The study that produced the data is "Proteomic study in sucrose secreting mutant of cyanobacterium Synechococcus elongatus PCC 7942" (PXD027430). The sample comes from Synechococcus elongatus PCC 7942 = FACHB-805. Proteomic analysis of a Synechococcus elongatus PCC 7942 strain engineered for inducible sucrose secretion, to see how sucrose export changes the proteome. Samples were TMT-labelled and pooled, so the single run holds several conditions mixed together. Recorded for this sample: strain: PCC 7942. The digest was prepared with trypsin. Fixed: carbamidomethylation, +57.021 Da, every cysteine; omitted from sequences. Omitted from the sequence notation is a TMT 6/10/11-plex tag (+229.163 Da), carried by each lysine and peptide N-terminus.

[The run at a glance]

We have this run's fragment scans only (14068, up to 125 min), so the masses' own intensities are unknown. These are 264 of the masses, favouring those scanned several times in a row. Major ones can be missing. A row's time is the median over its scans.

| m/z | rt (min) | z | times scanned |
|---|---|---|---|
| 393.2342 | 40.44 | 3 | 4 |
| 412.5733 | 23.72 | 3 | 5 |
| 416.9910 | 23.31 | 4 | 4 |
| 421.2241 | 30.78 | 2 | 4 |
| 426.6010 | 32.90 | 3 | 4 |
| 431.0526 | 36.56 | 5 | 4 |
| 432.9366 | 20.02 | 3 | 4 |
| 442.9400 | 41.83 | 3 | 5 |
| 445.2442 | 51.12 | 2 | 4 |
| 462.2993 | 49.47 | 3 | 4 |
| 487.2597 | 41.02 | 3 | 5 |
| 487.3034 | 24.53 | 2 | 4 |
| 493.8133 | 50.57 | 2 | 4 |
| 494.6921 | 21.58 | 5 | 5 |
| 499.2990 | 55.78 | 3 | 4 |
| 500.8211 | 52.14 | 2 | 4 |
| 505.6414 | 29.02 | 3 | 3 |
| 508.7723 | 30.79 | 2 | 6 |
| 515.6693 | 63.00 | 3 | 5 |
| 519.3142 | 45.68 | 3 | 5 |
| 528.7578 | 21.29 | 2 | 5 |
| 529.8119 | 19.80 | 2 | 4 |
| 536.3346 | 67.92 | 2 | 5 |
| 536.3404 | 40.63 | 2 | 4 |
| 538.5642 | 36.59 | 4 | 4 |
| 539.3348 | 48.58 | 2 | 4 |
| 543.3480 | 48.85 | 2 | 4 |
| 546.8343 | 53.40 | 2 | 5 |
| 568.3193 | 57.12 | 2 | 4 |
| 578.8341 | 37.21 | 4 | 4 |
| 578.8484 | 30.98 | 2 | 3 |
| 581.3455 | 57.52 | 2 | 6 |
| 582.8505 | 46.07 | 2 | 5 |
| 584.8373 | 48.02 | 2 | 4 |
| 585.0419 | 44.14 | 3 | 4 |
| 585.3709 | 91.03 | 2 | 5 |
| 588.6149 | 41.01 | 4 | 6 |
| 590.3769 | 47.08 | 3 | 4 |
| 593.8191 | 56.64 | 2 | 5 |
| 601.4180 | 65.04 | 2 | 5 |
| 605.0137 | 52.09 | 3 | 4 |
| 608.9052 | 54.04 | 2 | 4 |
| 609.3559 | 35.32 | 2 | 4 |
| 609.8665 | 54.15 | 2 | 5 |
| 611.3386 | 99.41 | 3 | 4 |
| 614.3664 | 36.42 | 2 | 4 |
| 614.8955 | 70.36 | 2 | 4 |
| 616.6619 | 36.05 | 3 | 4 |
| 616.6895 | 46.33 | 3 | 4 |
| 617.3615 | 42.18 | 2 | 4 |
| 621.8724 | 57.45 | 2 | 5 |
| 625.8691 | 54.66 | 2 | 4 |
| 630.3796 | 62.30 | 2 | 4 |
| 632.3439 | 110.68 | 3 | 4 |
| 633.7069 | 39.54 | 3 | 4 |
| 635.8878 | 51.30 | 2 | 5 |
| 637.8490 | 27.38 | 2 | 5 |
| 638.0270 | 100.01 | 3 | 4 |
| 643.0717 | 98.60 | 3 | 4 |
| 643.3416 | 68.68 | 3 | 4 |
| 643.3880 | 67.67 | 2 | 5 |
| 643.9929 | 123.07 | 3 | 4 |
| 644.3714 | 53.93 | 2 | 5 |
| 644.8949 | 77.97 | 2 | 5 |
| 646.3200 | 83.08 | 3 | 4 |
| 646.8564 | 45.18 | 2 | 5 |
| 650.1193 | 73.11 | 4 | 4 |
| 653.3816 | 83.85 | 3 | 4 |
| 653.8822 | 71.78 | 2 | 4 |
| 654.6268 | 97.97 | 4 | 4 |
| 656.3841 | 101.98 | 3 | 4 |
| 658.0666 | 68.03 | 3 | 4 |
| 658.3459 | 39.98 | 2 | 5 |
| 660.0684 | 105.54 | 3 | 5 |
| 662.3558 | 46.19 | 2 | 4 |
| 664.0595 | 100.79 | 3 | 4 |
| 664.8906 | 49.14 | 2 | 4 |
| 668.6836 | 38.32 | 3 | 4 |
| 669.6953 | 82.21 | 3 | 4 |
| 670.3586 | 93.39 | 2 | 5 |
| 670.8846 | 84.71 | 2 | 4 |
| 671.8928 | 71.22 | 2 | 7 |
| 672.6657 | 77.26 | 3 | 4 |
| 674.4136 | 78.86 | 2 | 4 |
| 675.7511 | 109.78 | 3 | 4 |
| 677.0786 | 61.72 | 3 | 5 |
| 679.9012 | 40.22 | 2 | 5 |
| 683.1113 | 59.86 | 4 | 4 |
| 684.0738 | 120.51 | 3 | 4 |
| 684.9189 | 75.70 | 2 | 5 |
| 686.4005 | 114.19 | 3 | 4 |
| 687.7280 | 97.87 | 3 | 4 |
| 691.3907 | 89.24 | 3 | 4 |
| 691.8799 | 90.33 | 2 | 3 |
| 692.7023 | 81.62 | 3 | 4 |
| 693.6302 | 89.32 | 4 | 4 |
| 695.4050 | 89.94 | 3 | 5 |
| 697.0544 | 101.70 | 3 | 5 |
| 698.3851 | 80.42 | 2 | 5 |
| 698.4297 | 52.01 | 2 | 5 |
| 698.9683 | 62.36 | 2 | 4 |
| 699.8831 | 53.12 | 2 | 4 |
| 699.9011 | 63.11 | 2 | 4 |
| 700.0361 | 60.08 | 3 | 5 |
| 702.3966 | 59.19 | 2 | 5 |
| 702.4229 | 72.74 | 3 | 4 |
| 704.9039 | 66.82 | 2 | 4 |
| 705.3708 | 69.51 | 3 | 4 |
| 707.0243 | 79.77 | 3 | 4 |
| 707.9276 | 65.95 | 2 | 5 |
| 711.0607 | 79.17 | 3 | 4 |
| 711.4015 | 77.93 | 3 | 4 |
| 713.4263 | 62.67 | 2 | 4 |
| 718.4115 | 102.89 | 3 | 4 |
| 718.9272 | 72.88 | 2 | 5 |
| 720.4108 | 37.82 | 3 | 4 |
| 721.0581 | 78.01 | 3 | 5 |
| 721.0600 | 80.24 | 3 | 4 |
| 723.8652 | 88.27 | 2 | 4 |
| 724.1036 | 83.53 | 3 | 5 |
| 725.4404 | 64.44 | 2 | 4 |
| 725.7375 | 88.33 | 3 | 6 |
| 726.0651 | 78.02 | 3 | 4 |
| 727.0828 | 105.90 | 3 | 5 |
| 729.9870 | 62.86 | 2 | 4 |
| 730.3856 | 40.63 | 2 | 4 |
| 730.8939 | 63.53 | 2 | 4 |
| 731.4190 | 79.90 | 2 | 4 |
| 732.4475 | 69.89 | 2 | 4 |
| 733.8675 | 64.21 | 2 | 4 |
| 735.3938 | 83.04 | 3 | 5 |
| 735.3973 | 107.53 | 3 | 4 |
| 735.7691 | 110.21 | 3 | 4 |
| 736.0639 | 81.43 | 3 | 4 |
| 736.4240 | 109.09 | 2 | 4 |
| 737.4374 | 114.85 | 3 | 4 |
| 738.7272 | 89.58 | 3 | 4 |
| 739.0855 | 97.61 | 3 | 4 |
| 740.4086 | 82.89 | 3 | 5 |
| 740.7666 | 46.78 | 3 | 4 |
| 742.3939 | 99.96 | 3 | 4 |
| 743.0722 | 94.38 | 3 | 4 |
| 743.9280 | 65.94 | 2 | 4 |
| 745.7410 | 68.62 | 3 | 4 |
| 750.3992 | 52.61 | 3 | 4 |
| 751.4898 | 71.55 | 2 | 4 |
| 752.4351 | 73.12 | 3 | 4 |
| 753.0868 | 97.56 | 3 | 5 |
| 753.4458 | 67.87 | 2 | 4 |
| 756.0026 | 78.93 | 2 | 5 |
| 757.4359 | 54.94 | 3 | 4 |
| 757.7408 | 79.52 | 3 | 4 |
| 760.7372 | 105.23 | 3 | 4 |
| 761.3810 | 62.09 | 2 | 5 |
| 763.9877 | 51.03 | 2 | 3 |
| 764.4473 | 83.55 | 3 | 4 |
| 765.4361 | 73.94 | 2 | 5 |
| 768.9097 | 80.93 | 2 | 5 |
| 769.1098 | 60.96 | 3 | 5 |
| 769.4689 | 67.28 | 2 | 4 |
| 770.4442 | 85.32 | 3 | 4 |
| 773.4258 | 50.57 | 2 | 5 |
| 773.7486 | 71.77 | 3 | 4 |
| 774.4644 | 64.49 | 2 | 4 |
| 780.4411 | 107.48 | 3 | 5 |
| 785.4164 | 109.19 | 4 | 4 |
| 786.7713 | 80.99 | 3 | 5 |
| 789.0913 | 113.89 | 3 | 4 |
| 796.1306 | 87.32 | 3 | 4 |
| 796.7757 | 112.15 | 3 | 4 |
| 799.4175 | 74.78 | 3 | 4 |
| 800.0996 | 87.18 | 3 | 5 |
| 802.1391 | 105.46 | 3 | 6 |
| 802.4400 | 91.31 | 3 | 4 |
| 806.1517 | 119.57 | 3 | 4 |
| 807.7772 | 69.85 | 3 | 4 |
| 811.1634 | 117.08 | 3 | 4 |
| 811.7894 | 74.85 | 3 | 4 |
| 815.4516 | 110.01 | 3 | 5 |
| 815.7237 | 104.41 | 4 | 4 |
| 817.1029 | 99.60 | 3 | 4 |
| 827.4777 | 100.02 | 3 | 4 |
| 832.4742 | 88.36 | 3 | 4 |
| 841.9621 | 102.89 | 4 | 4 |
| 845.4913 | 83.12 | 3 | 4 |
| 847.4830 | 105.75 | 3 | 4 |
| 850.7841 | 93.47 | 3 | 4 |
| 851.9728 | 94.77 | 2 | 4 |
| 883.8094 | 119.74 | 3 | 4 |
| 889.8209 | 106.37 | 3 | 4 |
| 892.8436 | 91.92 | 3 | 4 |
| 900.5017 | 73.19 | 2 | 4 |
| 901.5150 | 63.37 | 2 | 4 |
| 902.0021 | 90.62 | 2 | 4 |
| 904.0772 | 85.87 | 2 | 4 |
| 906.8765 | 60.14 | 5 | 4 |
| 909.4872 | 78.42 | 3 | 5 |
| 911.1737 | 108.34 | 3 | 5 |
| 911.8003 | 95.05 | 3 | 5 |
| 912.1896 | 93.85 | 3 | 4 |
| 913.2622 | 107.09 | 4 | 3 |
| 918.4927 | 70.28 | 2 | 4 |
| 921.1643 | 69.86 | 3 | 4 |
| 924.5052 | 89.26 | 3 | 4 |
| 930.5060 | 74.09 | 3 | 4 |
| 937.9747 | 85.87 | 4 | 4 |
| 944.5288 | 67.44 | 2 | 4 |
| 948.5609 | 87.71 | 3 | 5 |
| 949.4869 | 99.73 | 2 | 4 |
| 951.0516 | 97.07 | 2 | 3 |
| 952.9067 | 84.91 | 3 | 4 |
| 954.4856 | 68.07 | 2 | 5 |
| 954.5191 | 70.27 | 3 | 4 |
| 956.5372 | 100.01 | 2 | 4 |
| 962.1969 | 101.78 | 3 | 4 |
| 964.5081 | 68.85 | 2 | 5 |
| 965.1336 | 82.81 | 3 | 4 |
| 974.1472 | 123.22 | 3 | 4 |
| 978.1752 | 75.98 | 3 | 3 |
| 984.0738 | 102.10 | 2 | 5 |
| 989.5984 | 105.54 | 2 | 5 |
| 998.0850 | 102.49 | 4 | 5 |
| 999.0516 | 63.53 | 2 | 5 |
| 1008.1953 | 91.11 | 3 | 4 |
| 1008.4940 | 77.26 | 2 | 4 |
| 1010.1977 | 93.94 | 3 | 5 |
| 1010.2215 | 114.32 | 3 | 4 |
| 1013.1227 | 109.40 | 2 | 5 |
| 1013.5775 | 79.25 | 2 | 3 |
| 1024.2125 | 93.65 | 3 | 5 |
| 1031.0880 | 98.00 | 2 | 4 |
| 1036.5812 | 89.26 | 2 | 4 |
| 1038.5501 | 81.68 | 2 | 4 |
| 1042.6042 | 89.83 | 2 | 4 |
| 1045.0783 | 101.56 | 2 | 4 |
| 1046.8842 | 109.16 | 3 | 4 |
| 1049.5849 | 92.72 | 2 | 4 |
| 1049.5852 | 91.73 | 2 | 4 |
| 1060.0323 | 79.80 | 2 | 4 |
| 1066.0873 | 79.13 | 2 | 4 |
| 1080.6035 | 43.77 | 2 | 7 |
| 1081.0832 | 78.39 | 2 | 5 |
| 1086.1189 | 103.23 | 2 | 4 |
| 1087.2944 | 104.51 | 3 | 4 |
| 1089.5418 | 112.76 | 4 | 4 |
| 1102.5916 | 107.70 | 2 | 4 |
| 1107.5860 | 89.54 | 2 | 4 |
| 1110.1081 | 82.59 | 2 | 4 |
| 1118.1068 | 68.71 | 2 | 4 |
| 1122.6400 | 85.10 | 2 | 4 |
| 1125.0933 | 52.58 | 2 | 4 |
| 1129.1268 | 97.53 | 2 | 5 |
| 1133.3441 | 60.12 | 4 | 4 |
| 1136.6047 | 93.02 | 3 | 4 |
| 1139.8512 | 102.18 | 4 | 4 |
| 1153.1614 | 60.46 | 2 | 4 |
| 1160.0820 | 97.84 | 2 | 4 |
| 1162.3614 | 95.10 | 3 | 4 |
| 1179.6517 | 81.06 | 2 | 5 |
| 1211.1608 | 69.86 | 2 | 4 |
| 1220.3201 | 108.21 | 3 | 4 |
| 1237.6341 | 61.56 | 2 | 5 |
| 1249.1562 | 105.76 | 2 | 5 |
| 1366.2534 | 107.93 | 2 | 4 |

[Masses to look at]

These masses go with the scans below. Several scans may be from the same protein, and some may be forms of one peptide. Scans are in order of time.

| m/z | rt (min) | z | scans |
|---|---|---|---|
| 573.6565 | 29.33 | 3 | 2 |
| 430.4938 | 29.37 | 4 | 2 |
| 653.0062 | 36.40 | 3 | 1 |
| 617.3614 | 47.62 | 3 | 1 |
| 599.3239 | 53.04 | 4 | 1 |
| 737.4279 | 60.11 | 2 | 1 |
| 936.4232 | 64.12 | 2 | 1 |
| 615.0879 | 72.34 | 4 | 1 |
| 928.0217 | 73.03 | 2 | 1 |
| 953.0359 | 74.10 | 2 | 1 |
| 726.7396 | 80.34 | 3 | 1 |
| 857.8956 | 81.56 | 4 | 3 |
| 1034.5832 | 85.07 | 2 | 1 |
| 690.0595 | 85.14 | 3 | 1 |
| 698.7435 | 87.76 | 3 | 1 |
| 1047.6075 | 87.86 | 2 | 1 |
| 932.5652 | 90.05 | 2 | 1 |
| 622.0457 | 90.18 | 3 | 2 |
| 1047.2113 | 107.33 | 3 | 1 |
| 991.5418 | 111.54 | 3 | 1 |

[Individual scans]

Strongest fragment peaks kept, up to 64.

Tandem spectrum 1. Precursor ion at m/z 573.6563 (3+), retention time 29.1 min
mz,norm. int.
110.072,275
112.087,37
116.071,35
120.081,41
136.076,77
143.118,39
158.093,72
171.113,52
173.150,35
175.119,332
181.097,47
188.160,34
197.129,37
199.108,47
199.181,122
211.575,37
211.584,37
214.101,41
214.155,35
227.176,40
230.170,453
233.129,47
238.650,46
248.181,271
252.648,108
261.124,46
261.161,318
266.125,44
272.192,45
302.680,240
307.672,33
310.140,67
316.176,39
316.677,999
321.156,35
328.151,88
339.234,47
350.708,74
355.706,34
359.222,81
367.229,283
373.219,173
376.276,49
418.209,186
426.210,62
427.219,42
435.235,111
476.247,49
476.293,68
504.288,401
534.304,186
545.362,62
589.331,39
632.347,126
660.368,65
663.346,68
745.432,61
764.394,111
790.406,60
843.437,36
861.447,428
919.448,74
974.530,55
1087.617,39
Assignment: HHQLLPTEVPYR
Certainty: high
Source protein: S-methyl-5'-thioadenosine phosphorylase (mtnP, Q31PR6)
Ion assignments: 110.072 (imm H); 112.087 (imm R-NH3); 136.076 (imm Y); 158.093 (y1-NH3); 171.113 (int. PT-CO); 175.119 (y1); 181.097 (int. PT-H2O); 197.129 (int. VP); 199.108 (int. PT); 199.181 (int. LL-CO); 227.176 (int. LL); 230.170 (whole tag); 233.129 (int. PY-CO); 252.648 (b2(2+)); 261.124 (int. PY); 266.125 (int. HQ); 307.672 (b3-H2O(2+)); 310.140 (int. PTE-H2O); 316.677 (b3(2+)); 321.156 (y2-NH3); 328.151 (int. PTE); 339.234 (a1); 367.229 (b1); 373.219 (b4(2+)); 418.209 (y3-NH3); 427.219 (int. PTEV); 435.235 (y3); 476.293 (a2); 504.288 (b2); 534.304 (y4); 632.347 (b3); 663.346 (y5); 745.432 (b4); 764.394 (y6); 843.437 (y7-H2O); 861.447 (y7); 974.530 (y8); 1087.617 (y9)

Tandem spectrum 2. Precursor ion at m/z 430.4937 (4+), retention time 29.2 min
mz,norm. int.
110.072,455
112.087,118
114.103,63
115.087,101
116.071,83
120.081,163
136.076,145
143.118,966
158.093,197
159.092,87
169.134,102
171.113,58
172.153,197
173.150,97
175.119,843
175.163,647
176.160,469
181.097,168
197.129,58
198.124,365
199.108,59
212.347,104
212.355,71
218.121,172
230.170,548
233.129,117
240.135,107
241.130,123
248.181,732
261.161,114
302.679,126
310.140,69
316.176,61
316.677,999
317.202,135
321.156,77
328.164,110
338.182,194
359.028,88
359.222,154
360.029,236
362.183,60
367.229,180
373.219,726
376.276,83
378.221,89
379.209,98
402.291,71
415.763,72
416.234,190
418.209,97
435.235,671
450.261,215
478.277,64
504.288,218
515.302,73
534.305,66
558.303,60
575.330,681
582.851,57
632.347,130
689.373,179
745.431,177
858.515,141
Same neutral mass as scan 1, at another charge and at about the same time. Shared peaks include scan 1's b2, b3, b3(2+), b4, b4(2+), y1, y3 and y4.
Assignment: HHQLLPTEVPYR
Certainty: high
Source protein: S-methyl-5'-thioadenosine phosphorylase (mtnP, Q31PR6)
Ion assignments: 110.072 (imm H); 112.087 (imm R-NH3); 136.076 (imm Y); 158.093 (y1-NH3); 175.119 (y1); 218.121 (y3(2+)); 230.170 (whole tag); 316.677 (b3(2+)); 321.156 (y2-NH3); 338.182 (y2); 367.229 (b1); 373.219 (b4(2+)); 379.209 (int. HQL); 418.209 (y3-NH3); 435.235 (y3); 504.288 (b2); 534.305 (y4); 632.347 (b3); 745.431 (b4); 858.515 (b5)

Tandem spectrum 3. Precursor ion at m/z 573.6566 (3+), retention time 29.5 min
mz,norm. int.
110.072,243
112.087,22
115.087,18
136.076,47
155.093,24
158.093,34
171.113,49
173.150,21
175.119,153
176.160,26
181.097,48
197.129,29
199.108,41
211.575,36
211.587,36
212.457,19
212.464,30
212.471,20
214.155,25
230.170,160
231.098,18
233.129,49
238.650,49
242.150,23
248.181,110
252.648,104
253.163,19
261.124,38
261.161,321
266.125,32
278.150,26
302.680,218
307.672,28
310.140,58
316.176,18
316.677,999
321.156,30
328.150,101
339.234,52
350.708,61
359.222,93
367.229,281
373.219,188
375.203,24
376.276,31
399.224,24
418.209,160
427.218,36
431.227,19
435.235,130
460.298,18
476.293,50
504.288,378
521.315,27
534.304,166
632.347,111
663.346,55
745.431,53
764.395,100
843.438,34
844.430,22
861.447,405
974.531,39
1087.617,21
The same precursor as scan 1 and at about the same time. Recurring here: scan 1's y1, y3, y4, y5, y6, y7, y8 and y9.
Assignment: HHQLLPTEVPYR
Certainty: high
Source protein: S-methyl-5'-thioadenosine phosphorylase (mtnP, Q31PR6)
Ion assignments: 110.072 (imm H); 112.087 (imm R-NH3); 136.076 (imm Y); 158.093 (y1-NH3); 171.113 (int. PT-CO); 175.119 (y1); 181.097 (int. PT-H2O); 197.129 (int. VP); 199.108 (int. PT); 214.155 (int. QL-CO); 230.170 (whole tag); 231.098 (int. TE); 233.129 (int. PY-CO); 242.150 (int. QL); 252.648 (b2(2+)); 261.124 (int. PY); 266.125 (int. HQ); 307.672 (b3-H2O(2+)); 310.140 (int. PTE-H2O); 316.677 (b3(2+)); 321.156 (y2-NH3); 328.150 (int. PTE); 339.234 (a1); 367.229 (b1); 373.219 (b4(2+)); 418.209 (y3-NH3); 427.218 (int. PTEV); 431.227 (y7(2+)); 435.235 (y3); 476.293 (a2); 504.288 (b2); 534.304 (y4); 632.347 (b3); 663.346 (y5); 745.431 (b4); 764.395 (y6); 843.438 (y7-H2O); 861.447 (y7); 974.531 (y8); 1087.617 (y9)

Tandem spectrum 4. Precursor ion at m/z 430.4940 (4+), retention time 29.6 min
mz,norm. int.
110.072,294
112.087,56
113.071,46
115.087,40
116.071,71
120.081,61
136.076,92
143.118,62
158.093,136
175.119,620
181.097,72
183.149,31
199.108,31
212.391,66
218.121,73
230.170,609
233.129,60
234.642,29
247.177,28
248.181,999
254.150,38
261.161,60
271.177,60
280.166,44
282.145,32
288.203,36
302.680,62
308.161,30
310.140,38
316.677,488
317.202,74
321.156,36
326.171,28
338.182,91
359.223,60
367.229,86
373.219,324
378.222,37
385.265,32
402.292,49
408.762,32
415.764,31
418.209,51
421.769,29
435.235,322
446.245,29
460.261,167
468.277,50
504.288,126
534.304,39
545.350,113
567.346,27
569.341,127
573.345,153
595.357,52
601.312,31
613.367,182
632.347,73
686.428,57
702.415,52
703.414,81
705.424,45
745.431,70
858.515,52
Same neutral mass as scan 1, in a different charge state and at about the same time. The peaks in common include scan 1's b2, b3, b3(2+), b4, b4(2+), y1, y3 and y4.
Assignment: HHQLLPTEVPYR
Certainty: high
Source protein: S-methyl-5'-thioadenosine phosphorylase (mtnP, Q31PR6)
Ion assignments: 110.072 (imm H); 112.087 (imm R-NH3); 136.076 (imm Y); 158.093 (y1-NH3); 175.119 (y1); 181.097 (int. PT-H2O); 199.108 (int. PT); 218.121 (y3(2+)); 230.170 (whole tag); 308.161 (b3-NH3(2+)); 316.677 (b3(2+)); 321.156 (y2-NH3); 326.171 (int. EVP); 338.182 (y2); 367.229 (b1); 373.219 (b4(2+)); 418.209 (y3-NH3); 435.235 (y3); 504.288 (b2); 534.304 (y4); 632.347 (b3); 745.431 (b4); 858.515 (b5)

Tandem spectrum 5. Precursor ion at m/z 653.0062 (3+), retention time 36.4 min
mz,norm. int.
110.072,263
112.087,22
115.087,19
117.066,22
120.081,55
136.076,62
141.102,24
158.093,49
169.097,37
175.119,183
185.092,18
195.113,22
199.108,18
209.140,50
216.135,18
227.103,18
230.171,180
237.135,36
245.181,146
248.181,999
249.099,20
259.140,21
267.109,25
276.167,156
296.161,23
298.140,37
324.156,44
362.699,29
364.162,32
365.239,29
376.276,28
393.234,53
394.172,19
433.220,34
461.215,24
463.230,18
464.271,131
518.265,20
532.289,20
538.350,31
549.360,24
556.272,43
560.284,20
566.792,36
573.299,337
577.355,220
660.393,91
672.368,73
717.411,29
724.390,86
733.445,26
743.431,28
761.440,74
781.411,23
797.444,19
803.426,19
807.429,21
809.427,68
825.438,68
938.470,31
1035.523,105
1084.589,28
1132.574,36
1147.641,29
Assignment: YALM(ox)TPPEHVPAETR
Certainty: high
Source protein: S-methyl-5'-thioadenosine phosphorylase (mtnP, Q31PR6)
Ion assignments: 110.072 (imm H); 112.087 (imm R-NH3); 136.076 (imm Y); 141.102 (int. PA-CO); 158.093 (y1-NH3); 169.097 (int. PA); 175.119 (y1); 195.113 (int. PP); 199.108 (int. TP); 209.140 (int. HV-CO); 227.103 (int. PE); 230.171 (whole tag); 237.135 (int. HV); 249.099 (int. EH-H2O); 259.140 (y2-NH3); 267.109 (int. EH); 276.167 (y2); 296.161 (int. TPP); 298.140 (int. PAE); 324.156 (int. PPE); 364.162 (int. PEH); 365.239 (a1); 393.234 (b1); 461.215 (int. PPEH); 463.230 (int. PEHV); 464.271 (b2); 518.265 (y9(2+)); 549.360 (a3); 556.272 (y5-NH3); 560.284 (int. PPEHV); 566.792 (y10(2+)); 573.299 (y5); 577.355 (b3); 660.393 (b4-CH4SO); 672.368 (y6); 724.390 (b4); 761.440 (b5-CH4SO); 797.444 (a5); 807.429 (b5-H2O); 809.427 (y7); 825.438 (b5); 938.470 (y8); 1035.523 (y9); 1084.589 (b8-CH4SO); 1132.574 (y10)

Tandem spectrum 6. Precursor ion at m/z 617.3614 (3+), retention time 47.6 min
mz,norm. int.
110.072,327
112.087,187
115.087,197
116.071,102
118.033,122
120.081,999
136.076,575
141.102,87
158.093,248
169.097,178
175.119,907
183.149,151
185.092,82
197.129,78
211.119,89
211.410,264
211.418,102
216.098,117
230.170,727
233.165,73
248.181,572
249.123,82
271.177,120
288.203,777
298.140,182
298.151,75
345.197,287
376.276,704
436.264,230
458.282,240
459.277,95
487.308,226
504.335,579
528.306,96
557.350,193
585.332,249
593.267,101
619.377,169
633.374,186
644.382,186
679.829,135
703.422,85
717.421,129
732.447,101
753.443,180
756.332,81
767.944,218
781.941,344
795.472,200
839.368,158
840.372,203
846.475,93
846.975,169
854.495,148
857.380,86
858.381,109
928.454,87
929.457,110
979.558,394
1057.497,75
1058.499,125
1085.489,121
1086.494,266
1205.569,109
Assignment: DIVSARPSPIPAELR
Certainty: high
Source protein: PD-(D/E)XK endonuclease-like domain-containing protein (Synpcc7942_1156, Q31P33)
Ion assignments: 112.087 (imm R-NH3); 158.093 (y1-NH3); 175.119 (y1); 230.170 (whole tag); 271.177 (y2-NH3); 288.203 (y2); 298.140 (int. PAE); 345.197 (b1); 436.264 (b6(2+)); 458.282 (b2); 528.306 (b8(2+)); 557.350 (b3); 585.332 (y5); 633.374 (b10(2+)); 644.382 (b4); 717.421 (b12(2+)); 753.443 (y14(2+)); 781.941 (b13(2+)); 795.472 (y7); 854.495 (b6-NH3); 979.558 (y9)

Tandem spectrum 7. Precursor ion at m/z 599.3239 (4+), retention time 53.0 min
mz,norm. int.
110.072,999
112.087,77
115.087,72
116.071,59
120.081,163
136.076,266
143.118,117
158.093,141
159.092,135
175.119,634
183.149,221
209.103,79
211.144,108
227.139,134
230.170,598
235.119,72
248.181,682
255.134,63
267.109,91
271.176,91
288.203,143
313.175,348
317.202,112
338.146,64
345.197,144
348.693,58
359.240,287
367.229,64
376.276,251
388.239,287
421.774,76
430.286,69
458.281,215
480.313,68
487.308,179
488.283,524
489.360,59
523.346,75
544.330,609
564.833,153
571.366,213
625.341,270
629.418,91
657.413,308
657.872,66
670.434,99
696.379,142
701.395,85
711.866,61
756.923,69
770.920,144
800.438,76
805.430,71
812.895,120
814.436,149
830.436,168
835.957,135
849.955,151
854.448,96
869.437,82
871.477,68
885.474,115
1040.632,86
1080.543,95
Assignment: SAVGLLSDRWPESAAHEALR
Certainty: high
Source protein: S-methyl-5'-thioadenosine phosphorylase (mtnP, Q31PR6)
Ion assignments: 110.072 (imm H); 112.087 (imm R-NH3); 158.093 (y1-NH3); 159.092 (imm W); 175.119 (y1); 209.103 (int. AH); 230.170 (whole tag); 267.109 (int. HE); 271.176 (y2-NH3); 288.203 (y2); 313.175 (y5(2+)); 317.202 (b1); 338.146 (int. AHE); 348.693 (y6(2+)); 359.240 (y3); 388.239 (b2); 487.308 (b3); 488.283 (y4); 544.330 (b4); 564.833 (b9(2+)); 625.341 (y5); 629.418 (a5); 657.413 (b5); 657.872 (b10(2+)); 696.379 (y6); 711.866 (y12(2+)); 770.920 (b12(2+)); 805.430 (b13-H2O(2+)); 812.895 (y14(2+)); 814.436 (b13(2+)); 849.955 (b14(2+)); 854.448 (y8); 869.437 (y15(2+)); 885.474 (b15(2+)); 1080.543 (y10)

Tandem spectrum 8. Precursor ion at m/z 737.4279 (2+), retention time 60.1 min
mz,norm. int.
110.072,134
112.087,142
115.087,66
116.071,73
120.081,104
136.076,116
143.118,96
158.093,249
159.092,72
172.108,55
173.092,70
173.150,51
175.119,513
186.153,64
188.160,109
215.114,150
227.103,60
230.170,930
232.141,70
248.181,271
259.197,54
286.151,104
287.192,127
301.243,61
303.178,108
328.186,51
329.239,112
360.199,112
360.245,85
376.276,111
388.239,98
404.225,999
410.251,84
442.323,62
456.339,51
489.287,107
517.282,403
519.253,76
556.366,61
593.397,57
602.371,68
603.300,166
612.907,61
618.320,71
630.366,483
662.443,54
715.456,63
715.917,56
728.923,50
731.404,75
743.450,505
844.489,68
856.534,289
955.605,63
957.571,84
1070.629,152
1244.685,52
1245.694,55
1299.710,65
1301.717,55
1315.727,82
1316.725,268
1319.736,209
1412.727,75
Assignment: GTELLLVDTAGR
Certainty: high
Source protein: Signal recognition particle receptor FtsY (ftsY, Q31KB7)
Ion assignments: 112.087 (imm R-NH3); 158.093 (y1-NH3); 173.092 (int. TA); 175.119 (y1); 215.114 (y2-NH3); 230.170 (whole tag); 232.141 (y2); 259.197 (a1); 286.151 (y3-NH3); 287.192 (b1); 303.178 (y3); 328.186 (int. LVD); 360.245 (a2); 388.239 (b2); 404.225 (y4); 489.287 (a3); 517.282 (b3); 519.253 (y5); 602.371 (a4); 618.320 (y6); 630.366 (b4); 715.456 (a5); 731.404 (y7); 743.450 (b5); 844.489 (y8); 856.534 (b6); 955.605 (b7); 957.571 (y9); 1070.629 (b8)

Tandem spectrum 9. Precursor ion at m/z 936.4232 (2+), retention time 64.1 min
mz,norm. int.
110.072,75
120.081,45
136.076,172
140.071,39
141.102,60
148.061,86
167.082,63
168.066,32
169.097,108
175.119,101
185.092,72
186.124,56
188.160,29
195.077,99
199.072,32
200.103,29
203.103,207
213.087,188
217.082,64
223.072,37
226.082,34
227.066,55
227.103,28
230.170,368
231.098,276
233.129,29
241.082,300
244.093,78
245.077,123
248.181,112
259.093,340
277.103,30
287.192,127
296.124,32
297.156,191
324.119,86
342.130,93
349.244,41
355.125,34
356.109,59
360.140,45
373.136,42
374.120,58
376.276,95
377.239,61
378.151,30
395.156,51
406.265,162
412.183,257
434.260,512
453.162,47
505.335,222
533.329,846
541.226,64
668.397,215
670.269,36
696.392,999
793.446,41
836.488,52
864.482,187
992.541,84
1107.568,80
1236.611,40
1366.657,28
Assignment: GFVYPAQDEEETEE
Certainty: high
Source protein: Large ribosomal subunit protein bL32 (rpmF, Q31PJ2)
Ion assignments: 120.081 (imm F); 136.076 (imm Y); 141.102 (int. PA-CO); 148.061 (y1); 169.097 (int. PA); 200.103 (int. AQ); 203.103 (int. ET-CO); 213.087 (int. ET-H2O); 217.082 (int. DE-CO); 227.066 (int. DE-H2O); 230.170 (whole tag); 231.098 (int. ET); 244.093 (int. QD); 245.077 (int. DE); 259.093 (y2-H2O); 277.103 (y2); 287.192 (b1); 297.156 (int. PAQ); 355.125 (int. QDE-H2O); 356.109 (int. DEE-H2O); 360.140 (y3-H2O); 373.136 (int. QDE); 374.120 (int. DEE); 378.151 (y3); 406.265 (a2); 412.183 (int. PAQD); 434.260 (b2); 505.335 (a3); 533.329 (b3); 541.226 (int. PAQDE); 668.397 (a4); 670.269 (int. PAQDEE); 696.392 (b4); 793.446 (b5); 836.488 (a6); 864.482 (b6); 992.541 (b7); 1107.568 (b8); 1236.611 (b9)

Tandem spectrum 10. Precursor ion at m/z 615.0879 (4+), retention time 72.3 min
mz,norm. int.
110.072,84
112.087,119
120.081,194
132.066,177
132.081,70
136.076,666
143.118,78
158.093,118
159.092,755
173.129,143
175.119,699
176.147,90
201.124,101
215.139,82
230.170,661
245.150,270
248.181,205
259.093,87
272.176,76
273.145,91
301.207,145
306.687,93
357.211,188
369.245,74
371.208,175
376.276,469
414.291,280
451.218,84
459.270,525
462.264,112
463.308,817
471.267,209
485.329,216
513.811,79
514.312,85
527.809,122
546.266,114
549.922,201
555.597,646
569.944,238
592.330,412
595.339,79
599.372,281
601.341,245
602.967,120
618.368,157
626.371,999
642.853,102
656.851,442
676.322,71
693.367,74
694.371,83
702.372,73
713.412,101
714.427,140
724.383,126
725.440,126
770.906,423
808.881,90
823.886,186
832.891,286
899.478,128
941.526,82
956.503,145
Assignment: RPEEISIEEIDWLSSLRR
Certainty: high
Source protein: Signal recognition particle receptor FtsY (ftsY, Q31KB7)
Ion assignments: 112.087 (imm R-NH3); 158.093 (y1-NH3); 159.092 (imm W); 175.119 (y1); 230.170 (whole tag); 306.687 (b3(2+)); 371.208 (b4(2+)); 459.270 (y7(2+)); 462.264 (b6-H2O(2+)); 471.267 (b6(2+)); 514.312 (y4-NH3); 527.809 (b7(2+)); 592.330 (b8(2+)); 595.339 (b3-NH3); 601.341 (y5-NH3); 618.368 (y5); 656.851 (b9(2+)); 693.367 (y11-H2O(2+)); 702.372 (y11(2+)); 714.427 (y6-NH3); 724.383 (b4-NH3); 770.906 (b11(2+)); 941.526 (b6)

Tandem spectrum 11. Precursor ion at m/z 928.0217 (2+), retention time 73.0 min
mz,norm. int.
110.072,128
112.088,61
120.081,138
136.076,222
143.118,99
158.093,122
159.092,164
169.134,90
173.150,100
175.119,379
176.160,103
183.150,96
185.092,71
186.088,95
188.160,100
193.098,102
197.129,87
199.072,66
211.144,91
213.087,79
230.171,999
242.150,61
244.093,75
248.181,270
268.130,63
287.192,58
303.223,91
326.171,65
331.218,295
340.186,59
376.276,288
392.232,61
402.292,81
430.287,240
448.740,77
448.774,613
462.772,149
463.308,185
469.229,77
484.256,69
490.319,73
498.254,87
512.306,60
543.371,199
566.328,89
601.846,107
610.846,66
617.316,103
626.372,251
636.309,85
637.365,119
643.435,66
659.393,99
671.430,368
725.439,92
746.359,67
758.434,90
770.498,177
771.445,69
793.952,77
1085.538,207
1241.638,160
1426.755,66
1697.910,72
Assignment: TVLQVPLEEWQQR
Certainty: high
Source protein: PD-(D/E)XK endonuclease-like domain-containing protein (Synpcc7942_1156, Q31P33)
Ion assignments: 112.088 (imm R-NH3); 158.093 (y1-NH3); 159.092 (imm W); 175.119 (y1); 230.171 (whole tag); 303.223 (a1); 331.218 (b1); 340.186 (int. PLE); 402.292 (a2); 430.287 (b2); 469.229 (int. PLEE); 543.371 (b3); 617.316 (y4); 643.435 (a4); 671.430 (b4); 746.359 (y5); 770.498 (b5); 1085.538 (y8)

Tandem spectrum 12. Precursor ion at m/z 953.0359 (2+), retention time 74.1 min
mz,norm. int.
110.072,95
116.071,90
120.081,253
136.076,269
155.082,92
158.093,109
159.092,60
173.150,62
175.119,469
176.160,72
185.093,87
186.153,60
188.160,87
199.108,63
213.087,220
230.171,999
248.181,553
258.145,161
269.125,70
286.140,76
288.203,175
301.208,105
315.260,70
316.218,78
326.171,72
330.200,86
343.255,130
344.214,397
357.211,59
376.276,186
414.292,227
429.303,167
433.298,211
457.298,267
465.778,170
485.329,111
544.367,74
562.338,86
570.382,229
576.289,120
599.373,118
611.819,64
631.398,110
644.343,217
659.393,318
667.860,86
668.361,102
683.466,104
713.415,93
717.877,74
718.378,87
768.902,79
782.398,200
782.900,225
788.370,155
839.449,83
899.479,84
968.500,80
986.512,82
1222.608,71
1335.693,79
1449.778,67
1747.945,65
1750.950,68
Assignment: NILLNQTGLYEELR
Certainty: fairly high
Source protein: DEAD/DEAH box helicase-like (Synpcc7942_1065, Q31PC4)
Ion assignments: 136.076 (imm Y); 158.093 (y1-NH3); 175.119 (y1); 230.171 (whole tag); 288.203 (y2); 316.218 (a1); 344.214 (b1); 429.303 (a2); 457.298 (b2); 570.382 (b3); 683.466 (b4); 1222.608 (y10); 1335.693 (y11)

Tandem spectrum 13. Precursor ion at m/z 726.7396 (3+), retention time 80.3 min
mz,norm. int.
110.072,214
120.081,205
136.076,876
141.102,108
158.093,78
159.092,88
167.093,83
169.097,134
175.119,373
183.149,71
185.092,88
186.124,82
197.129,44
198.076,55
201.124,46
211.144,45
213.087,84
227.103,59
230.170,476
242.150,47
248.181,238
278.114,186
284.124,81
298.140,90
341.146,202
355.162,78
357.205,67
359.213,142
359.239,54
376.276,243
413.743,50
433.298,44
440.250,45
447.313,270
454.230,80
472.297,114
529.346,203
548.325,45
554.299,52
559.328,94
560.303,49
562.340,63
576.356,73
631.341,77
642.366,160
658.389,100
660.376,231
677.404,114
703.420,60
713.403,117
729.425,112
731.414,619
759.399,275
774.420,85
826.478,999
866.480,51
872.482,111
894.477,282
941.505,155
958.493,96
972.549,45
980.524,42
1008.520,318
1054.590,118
Assignment: SWGAQIIGMTNLTEAK
Certainty: high
Source protein: S-methyl-5'-thioadenosine phosphorylase (mtnP, Q31PR6)
Ion assignments: 159.092 (imm W); 230.170 (whole tag); 376.276 (y1); 447.313 (y2); 559.328 (y3-NH3); 560.303 (b3); 576.356 (y3); 631.341 (b4); 660.376 (y4-NH3); 677.404 (y4); 759.399 (b5); 872.482 (b6)

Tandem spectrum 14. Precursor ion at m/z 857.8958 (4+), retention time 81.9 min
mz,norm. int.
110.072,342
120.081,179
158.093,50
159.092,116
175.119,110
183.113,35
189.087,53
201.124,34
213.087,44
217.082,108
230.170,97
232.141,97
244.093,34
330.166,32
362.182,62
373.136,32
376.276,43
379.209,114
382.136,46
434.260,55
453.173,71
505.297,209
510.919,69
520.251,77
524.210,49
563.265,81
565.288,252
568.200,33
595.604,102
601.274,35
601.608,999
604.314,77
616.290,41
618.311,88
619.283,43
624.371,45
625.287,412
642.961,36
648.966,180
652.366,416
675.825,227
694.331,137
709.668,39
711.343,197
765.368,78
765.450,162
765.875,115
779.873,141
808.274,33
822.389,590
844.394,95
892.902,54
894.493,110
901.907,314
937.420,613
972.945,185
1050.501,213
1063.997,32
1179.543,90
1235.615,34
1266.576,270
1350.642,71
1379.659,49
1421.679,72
Assignment: no reliable match

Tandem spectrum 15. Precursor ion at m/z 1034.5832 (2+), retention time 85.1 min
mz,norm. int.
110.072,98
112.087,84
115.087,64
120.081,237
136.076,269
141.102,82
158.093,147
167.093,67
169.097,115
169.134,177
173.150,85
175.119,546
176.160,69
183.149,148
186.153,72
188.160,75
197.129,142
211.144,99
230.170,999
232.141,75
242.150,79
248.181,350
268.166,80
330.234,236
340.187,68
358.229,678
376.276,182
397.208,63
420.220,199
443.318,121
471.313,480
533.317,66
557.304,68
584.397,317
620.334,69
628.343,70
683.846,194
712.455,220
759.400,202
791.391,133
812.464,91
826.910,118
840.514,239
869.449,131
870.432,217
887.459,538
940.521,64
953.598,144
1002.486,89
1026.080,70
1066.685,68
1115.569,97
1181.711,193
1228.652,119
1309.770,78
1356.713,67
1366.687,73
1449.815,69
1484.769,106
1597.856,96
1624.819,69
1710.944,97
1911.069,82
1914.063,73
Assignment: QLLQQLLDQPLETSGR
Certainty: high
Source protein: Signal recognition particle receptor FtsY (ftsY, Q31KB7)
Ion assignments: 112.087 (imm R-NH3); 158.093 (y1-NH3); 175.119 (y1); 183.149 (int. PL-CO); 211.144 (int. PL); 230.170 (whole tag); 232.141 (y2); 242.150 (int. LQ); 330.234 (a1); 340.187 (int. PLE); 358.229 (b1); 420.220 (y4); 443.318 (a2); 471.313 (b2); 584.397 (b3); 712.455 (b4); 759.400 (y7); 840.514 (b5); 869.449 (y8-H2O); 870.432 (y8-NH3); 887.459 (y8); 953.598 (b6); 1002.486 (y9); 1026.080 (parent-NH3(2+)); 1066.685 (b7); 1115.569 (y10); 1181.711 (b8); 1228.652 (y11); 1309.770 (b9); 1356.713 (y12); 1484.769 (y13); 1597.856 (y14); 1710.944 (y15)
Probably co-isolated: SYRPEELFDASGAPVAELQAIAPIGDR [z=3] - 557.304 (y5); 628.343 (y6); 812.464 (y8); 940.521 (y9); 1366.687 (b9); 1449.815 (y14)

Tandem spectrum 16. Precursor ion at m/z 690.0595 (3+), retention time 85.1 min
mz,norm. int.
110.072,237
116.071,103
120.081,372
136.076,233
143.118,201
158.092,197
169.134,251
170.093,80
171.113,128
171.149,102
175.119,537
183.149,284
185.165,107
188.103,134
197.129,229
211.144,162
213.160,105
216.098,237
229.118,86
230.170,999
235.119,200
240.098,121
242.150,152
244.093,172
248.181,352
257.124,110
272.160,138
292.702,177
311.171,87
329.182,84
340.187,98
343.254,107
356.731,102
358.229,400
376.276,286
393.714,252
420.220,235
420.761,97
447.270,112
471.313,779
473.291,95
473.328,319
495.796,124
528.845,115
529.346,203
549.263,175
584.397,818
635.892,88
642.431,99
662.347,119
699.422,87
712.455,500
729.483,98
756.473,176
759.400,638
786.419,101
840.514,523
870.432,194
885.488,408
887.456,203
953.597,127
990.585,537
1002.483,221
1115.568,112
The same neutral mass as scan 15, at another charge and at about the same time. Recurring here: scan 15's b5, b6, y1, y4, y7, y8, y9 and y10.
Assignment: QLLQQLLDQPLETSGR
Certainty: high
Source protein: Signal recognition particle receptor FtsY (ftsY, Q31KB7)
Ion assignments: 158.092 (y1-NH3); 175.119 (y1); 230.170 (whole tag); 340.187 (int. PLE); 358.229 (b1); 420.220 (y4); 471.313 (b2); 549.263 (y5); 584.397 (b3); 662.347 (y6); 712.455 (b4); 759.400 (y7); 840.514 (b5); 870.432 (y8-NH3); 887.456 (y8); 953.597 (b6); 1002.483 (y9); 1115.568 (y10)

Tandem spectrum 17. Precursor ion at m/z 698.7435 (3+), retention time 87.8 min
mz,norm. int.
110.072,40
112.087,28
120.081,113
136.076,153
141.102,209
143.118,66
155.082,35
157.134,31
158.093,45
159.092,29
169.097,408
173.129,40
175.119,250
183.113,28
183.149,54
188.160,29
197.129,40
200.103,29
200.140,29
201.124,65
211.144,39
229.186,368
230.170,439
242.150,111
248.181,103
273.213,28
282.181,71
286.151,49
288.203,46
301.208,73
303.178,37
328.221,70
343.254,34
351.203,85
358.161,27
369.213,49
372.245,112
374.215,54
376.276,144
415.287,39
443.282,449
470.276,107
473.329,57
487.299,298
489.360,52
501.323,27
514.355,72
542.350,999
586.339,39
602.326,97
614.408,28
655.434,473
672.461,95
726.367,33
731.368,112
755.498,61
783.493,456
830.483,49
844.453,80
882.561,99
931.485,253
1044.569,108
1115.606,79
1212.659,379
Assignment: AAAVLQVPAISLEDLAQR
Certainty: high
Source protein: PD-(D/E)XK endonuclease-like domain-containing protein (Synpcc7942_1156, Q31P33)
Ion assignments: 112.087 (imm R-NH3); 141.102 (int. PA-CO); 158.093 (y1-NH3); 169.097 (int. PA); 173.129 (int. IS-CO); 175.119 (y1); 183.113 (int. IS-H2O); 197.129 (int. VP); 200.103 (int. AQ); 201.124 (int. IS); 230.170 (whole tag); 242.150 (int. LQ); 273.213 (a1); 282.181 (int. PAI); 286.151 (y2-NH3); 301.208 (b1); 303.178 (y2); 358.161 (int. LED); 369.213 (int. PAIS); 372.245 (b2); 374.215 (y3); 415.287 (a3); 443.282 (b3); 470.276 (y4-NH3); 487.299 (y4); 514.355 (a4); 542.350 (b4); 602.326 (y5); 655.434 (b5); 731.368 (y6); 755.498 (a6); 783.493 (b6); 844.453 (y7); 882.561 (b7); 931.485 (y8); 1044.569 (y9); 1115.606 (y10); 1212.659 (y11)

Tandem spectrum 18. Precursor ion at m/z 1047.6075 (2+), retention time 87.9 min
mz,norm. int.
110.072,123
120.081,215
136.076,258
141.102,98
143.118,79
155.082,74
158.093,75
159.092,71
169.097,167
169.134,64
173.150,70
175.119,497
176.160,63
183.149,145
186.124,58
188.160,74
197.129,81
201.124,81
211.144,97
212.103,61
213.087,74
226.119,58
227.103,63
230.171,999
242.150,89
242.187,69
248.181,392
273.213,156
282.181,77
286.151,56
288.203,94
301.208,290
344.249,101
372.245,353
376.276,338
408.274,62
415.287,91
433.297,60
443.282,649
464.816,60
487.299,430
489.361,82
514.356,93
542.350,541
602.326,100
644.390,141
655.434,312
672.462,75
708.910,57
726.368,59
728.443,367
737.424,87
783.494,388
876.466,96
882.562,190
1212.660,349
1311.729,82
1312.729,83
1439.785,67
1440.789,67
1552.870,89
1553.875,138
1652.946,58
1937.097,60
Same neutral mass as scan 17, in a different charge state and at about the same time. Shared peaks include that scan's b4, b5, b6, b7, y1, y4, y5 and y11.
Assignment: AAAVLQVPAISLEDLAQR
Certainty: high
Source protein: PD-(D/E)XK endonuclease-like domain-containing protein (Synpcc7942_1156, Q31P33)
Ion assignments: 141.102 (int. PA-CO); 158.093 (y1-NH3); 169.097 (int. PA); 169.134 (int. VP-CO); 175.119 (y1); 197.129 (int. VP); 201.124 (int. IS); 230.171 (whole tag); 242.150 (int. LQ); 273.213 (a1); 282.181 (int. PAI); 286.151 (y2-NH3); 301.208 (b1); 344.249 (a2); 372.245 (b2); 415.287 (a3); 443.282 (b3); 487.299 (y4); 514.356 (a4); 542.350 (b4); 602.326 (y5); 655.434 (b5); 783.494 (b6); 882.562 (b7); 1212.660 (y11); 1311.729 (y12); 1312.729 (y12 13C); 1439.785 (y13); 1440.789 (y13 13C); 1552.870 (y14); 1553.875 (y14 13C)

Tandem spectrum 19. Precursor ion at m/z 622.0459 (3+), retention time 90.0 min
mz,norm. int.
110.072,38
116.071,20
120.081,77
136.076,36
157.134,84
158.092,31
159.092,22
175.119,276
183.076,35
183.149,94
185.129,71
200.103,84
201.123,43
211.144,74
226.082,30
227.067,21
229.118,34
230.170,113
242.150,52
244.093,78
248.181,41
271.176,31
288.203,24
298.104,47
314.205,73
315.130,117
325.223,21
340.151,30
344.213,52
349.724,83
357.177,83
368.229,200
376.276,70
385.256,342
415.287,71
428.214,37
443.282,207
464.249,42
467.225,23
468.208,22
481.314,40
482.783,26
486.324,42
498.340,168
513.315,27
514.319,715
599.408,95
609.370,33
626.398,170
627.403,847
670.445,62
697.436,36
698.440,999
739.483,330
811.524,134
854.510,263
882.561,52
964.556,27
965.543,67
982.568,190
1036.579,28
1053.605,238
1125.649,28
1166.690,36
Assignment: GGVALAIAQDLQLPIR
Certainty: high
Source protein: Signal recognition particle receptor FtsY (ftsY, Q31KB7)
Ion assignments: 157.134 (int. AL-CO); 158.092 (y1-NH3); 175.119 (y1); 183.149 (int. LP-CO); 185.129 (int. AL); 200.103 (int. AQ); 201.123 (int. DL-CO); 211.144 (int. LP); 229.118 (int. DL); 230.170 (whole tag); 242.150 (int. LQ); 244.093 (int. QD); 271.176 (y2-NH3); 288.203 (y2); 315.130 (int. AQD); 344.213 (b2); 357.177 (int. QDL); 368.229 (y3-NH3); 385.256 (y3); 415.287 (a3); 428.214 (int. IAQD); 443.282 (b3); 481.314 (y4-NH3); 482.783 (y8-H2O(2+)); 486.324 (a4); 498.340 (y4); 514.319 (b4); 599.408 (a5); 609.370 (y5-NH3); 626.398 (y5); 627.403 (b5); 670.445 (a6); 698.440 (b6); 739.483 (y6); 811.524 (b7); 854.510 (y7); 882.561 (b8); 964.556 (y8-H2O); 965.543 (y8-NH3); 982.568 (y8); 1036.579 (y9-NH3); 1053.605 (y9); 1125.649 (b10); 1166.690 (y10)

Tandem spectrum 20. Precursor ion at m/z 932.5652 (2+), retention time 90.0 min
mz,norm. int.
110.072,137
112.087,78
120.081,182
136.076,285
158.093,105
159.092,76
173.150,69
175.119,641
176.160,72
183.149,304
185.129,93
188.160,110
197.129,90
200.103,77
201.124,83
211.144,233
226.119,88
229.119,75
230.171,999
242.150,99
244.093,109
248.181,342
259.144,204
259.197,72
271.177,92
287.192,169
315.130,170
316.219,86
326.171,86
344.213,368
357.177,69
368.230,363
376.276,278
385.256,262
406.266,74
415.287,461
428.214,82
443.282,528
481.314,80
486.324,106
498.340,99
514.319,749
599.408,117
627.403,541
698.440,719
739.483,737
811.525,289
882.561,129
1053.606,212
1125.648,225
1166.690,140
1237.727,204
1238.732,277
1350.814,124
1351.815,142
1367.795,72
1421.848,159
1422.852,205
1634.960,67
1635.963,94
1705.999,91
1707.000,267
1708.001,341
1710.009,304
Same neutral mass as scan 19, in a different charge state and at about the same time. Recurring here: scan 19's b8, b10, y1, y3, y4, y6, y9 and y10.
Assignment: GGVALAIAQDLQLPIR
Certainty: high
Source protein: Signal recognition particle receptor FtsY (ftsY, Q31KB7)
Ion assignments: 112.087 (imm R-NH3); 158.093 (y1-NH3); 175.119 (y1); 183.149 (int. LP-CO); 185.129 (int. AL); 200.103 (int. AQ); 201.124 (int. DL-CO); 211.144 (int. LP); 229.119 (int. DL); 230.171 (whole tag); 242.150 (int. LQ); 244.093 (int. QD); 259.197 (a1); 271.177 (y2-NH3); 287.192 (b1); 315.130 (int. AQD); 316.219 (a2); 344.213 (b2); 357.177 (int. QDL); 368.230 (y3-NH3); 385.256 (y3); 415.287 (a3); 428.214 (int. IAQD); 443.282 (b3); 481.314 (y4-NH3); 486.324 (a4); 498.340 (y4); 514.319 (b4); 599.408 (a5); 627.403 (b5); 698.440 (b6); 739.483 (y6); 811.525 (b7); 882.561 (b8); 1053.606 (y9); 1125.648 (b10); 1166.690 (y10); 1237.727 (y11); 1238.732 (b11); 1350.814 (y12); 1351.815 (y12 13C); 1421.848 (y13); 1422.852 (y13 13C)

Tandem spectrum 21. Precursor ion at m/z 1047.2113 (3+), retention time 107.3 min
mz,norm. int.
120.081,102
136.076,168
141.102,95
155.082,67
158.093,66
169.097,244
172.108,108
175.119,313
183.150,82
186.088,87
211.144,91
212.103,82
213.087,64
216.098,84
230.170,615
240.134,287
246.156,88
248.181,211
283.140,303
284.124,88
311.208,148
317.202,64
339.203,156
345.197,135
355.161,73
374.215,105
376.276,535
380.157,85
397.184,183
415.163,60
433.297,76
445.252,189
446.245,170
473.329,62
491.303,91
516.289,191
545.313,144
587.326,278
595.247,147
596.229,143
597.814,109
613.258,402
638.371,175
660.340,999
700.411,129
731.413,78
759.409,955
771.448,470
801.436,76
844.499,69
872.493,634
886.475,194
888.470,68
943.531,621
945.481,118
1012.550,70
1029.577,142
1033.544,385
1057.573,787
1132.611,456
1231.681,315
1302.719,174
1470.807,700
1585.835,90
Assignment: SEVDVIANPGQNTDPAAVVFDAIAAAQAR
Certainty: high
Source protein: Signal recognition particle receptor FtsY (ftsY, Q31KB7)
Ion assignments: 120.081 (imm F); 141.102 (int. PA-CO); 155.082 (int. PG); 158.093 (y1-NH3); 169.097 (int. PA); 175.119 (y1); 186.088 (int. AN); 212.103 (int. NP); 213.087 (int. DP); 216.098 (int. NT); 230.170 (whole tag); 240.134 (int. PAA); 246.156 (y2); 283.140 (int. ANP); 284.124 (int. DPA); 317.202 (b1); 339.203 (int. PAAV); 355.161 (int. DPAA); 374.215 (y3); 397.184 (int. NPGQ); 445.252 (y4); 446.245 (b2); 516.289 (y5); 545.313 (b3); 587.326 (y6); 613.258 (int. PGQNTD); 660.340 (b4); 700.411 (y7); 731.413 (a5); 759.409 (b5); 771.448 (y8); 844.499 (a6); 872.493 (b6); 886.475 (y9); 943.531 (b7); 1029.577 (a8); 1033.544 (y10); 1057.573 (b8); 1132.611 (y11); 1231.681 (y12); 1302.719 (y13); 1470.807 (y15); 1585.835 (y16)

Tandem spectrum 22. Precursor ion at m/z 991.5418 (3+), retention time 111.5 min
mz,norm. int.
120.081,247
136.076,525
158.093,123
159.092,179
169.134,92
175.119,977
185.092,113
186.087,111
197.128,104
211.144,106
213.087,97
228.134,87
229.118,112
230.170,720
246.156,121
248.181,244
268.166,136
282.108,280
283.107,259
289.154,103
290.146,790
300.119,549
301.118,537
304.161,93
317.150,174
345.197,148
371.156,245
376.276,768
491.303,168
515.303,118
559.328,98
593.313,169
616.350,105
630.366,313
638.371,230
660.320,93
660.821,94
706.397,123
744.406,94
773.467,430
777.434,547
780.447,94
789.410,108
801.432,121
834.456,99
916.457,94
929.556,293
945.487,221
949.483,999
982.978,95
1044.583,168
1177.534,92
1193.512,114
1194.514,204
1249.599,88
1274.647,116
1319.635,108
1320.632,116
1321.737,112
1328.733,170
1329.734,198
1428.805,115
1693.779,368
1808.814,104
Assignment: VETAFGDPSDALIVGNLDGVPVAFLAR
Certainty: fairly high
Source protein: S-methyl-5'-thioadenosine phosphorylase (mtnP, Q31PR6)
Ion assignments: 120.081 (imm F); 158.093 (y1-NH3); 175.119 (y1); 230.170 (whole tag); 246.156 (y2); 268.166 (int. PVA); 282.108 (int. DPS-H2O); 300.119 (int. DPS); 371.156 (int. PSDA); 559.328 (b3); 630.366 (b4); 773.467 (y7); 777.434 (b5); 834.456 (b6); 929.556 (y9); 949.483 (b7); 1044.583 (y10); 1319.635 (b11); 1320.632 (b11 13C); 1328.733 (y13); 1329.734 (y13 13C)

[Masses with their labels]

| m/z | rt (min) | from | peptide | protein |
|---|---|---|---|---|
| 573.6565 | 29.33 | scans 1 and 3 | HHQLLPTEVPYR | mtnP |
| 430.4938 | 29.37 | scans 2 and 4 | HHQLLPTEVPYR | mtnP |
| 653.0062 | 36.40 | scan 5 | YALM(ox)TPPEHVPAETR | mtnP |
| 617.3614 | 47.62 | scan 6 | DIVSARPSPIPAELR | PD-(D/E)XK endonuclease-like domain-containing protein (Q31P33) |
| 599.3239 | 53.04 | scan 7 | SAVGLLSDRWPESAAHEALR | mtnP |
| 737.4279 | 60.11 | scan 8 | GTELLLVDTAGR | ftsY |
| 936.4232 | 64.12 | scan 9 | GFVYPAQDEEETEE | rpmF |
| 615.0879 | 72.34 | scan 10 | RPEEISIEEIDWLSSLRR | ftsY |
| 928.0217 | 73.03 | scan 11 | TVLQVPLEEWQQR | PD-(D/E)XK endonuclease-like domain-containing protein (Q31P33) |
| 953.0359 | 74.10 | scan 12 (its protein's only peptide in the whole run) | NILLNQTGLYEELR | DEAD/DEAH box helicase-like (Q31PC4) (rests on one peptide) |
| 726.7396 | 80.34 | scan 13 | SWGAQIIGMTNLTEAK | mtnP |
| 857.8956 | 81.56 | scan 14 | unlabelled | - |
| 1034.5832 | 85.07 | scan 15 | QLLQQLLDQPLETSGR | ftsY |
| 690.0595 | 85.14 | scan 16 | QLLQQLLDQPLETSGR | ftsY |
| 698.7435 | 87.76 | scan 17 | AAAVLQVPAISLEDLAQR | PD-(D/E)XK endonuclease-like domain-containing protein (Q31P33) |
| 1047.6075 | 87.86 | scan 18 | AAAVLQVPAISLEDLAQR | PD-(D/E)XK endonuclease-like domain-containing protein (Q31P33) |
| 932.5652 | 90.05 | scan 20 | GGVALAIAQDLQLPIR | ftsY |
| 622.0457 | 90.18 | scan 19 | GGVALAIAQDLQLPIR | ftsY |
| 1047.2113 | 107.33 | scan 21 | SEVDVIANPGQNTDPAAVVFDAIAAAQAR | ftsY |
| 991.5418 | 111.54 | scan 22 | VETAFGDPSDALIVGNLDGVPVAFLAR | mtnP |

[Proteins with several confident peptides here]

- Scans 1, 2, 3, 4, 5, 7, 13 and 22: 5 peptides of S-methyl-5'-thioadenosine phosphorylase (mtnP, Q31PR6). These scans cover residues 28-54, 58-69, 180-195 and 245-279 of its 291 residues.
- Scans 6, 11, 17 and 18: 3 peptides of PD-(D/E)XK endonuclease-like domain-containing protein (Synpcc7942_1156, Q31P33). These scans cover residues 5-19, 27-44 and 86-98 of its 865 residues.
- Scans 8, 10, 15, 16, 19, 20 and 21: 5 peptides of Signal recognition particle receptor FtsY (ftsY, Q31KB7). These scans cover residues 202-219, 290-305, 369-409 and 477-492 of its 518 residues.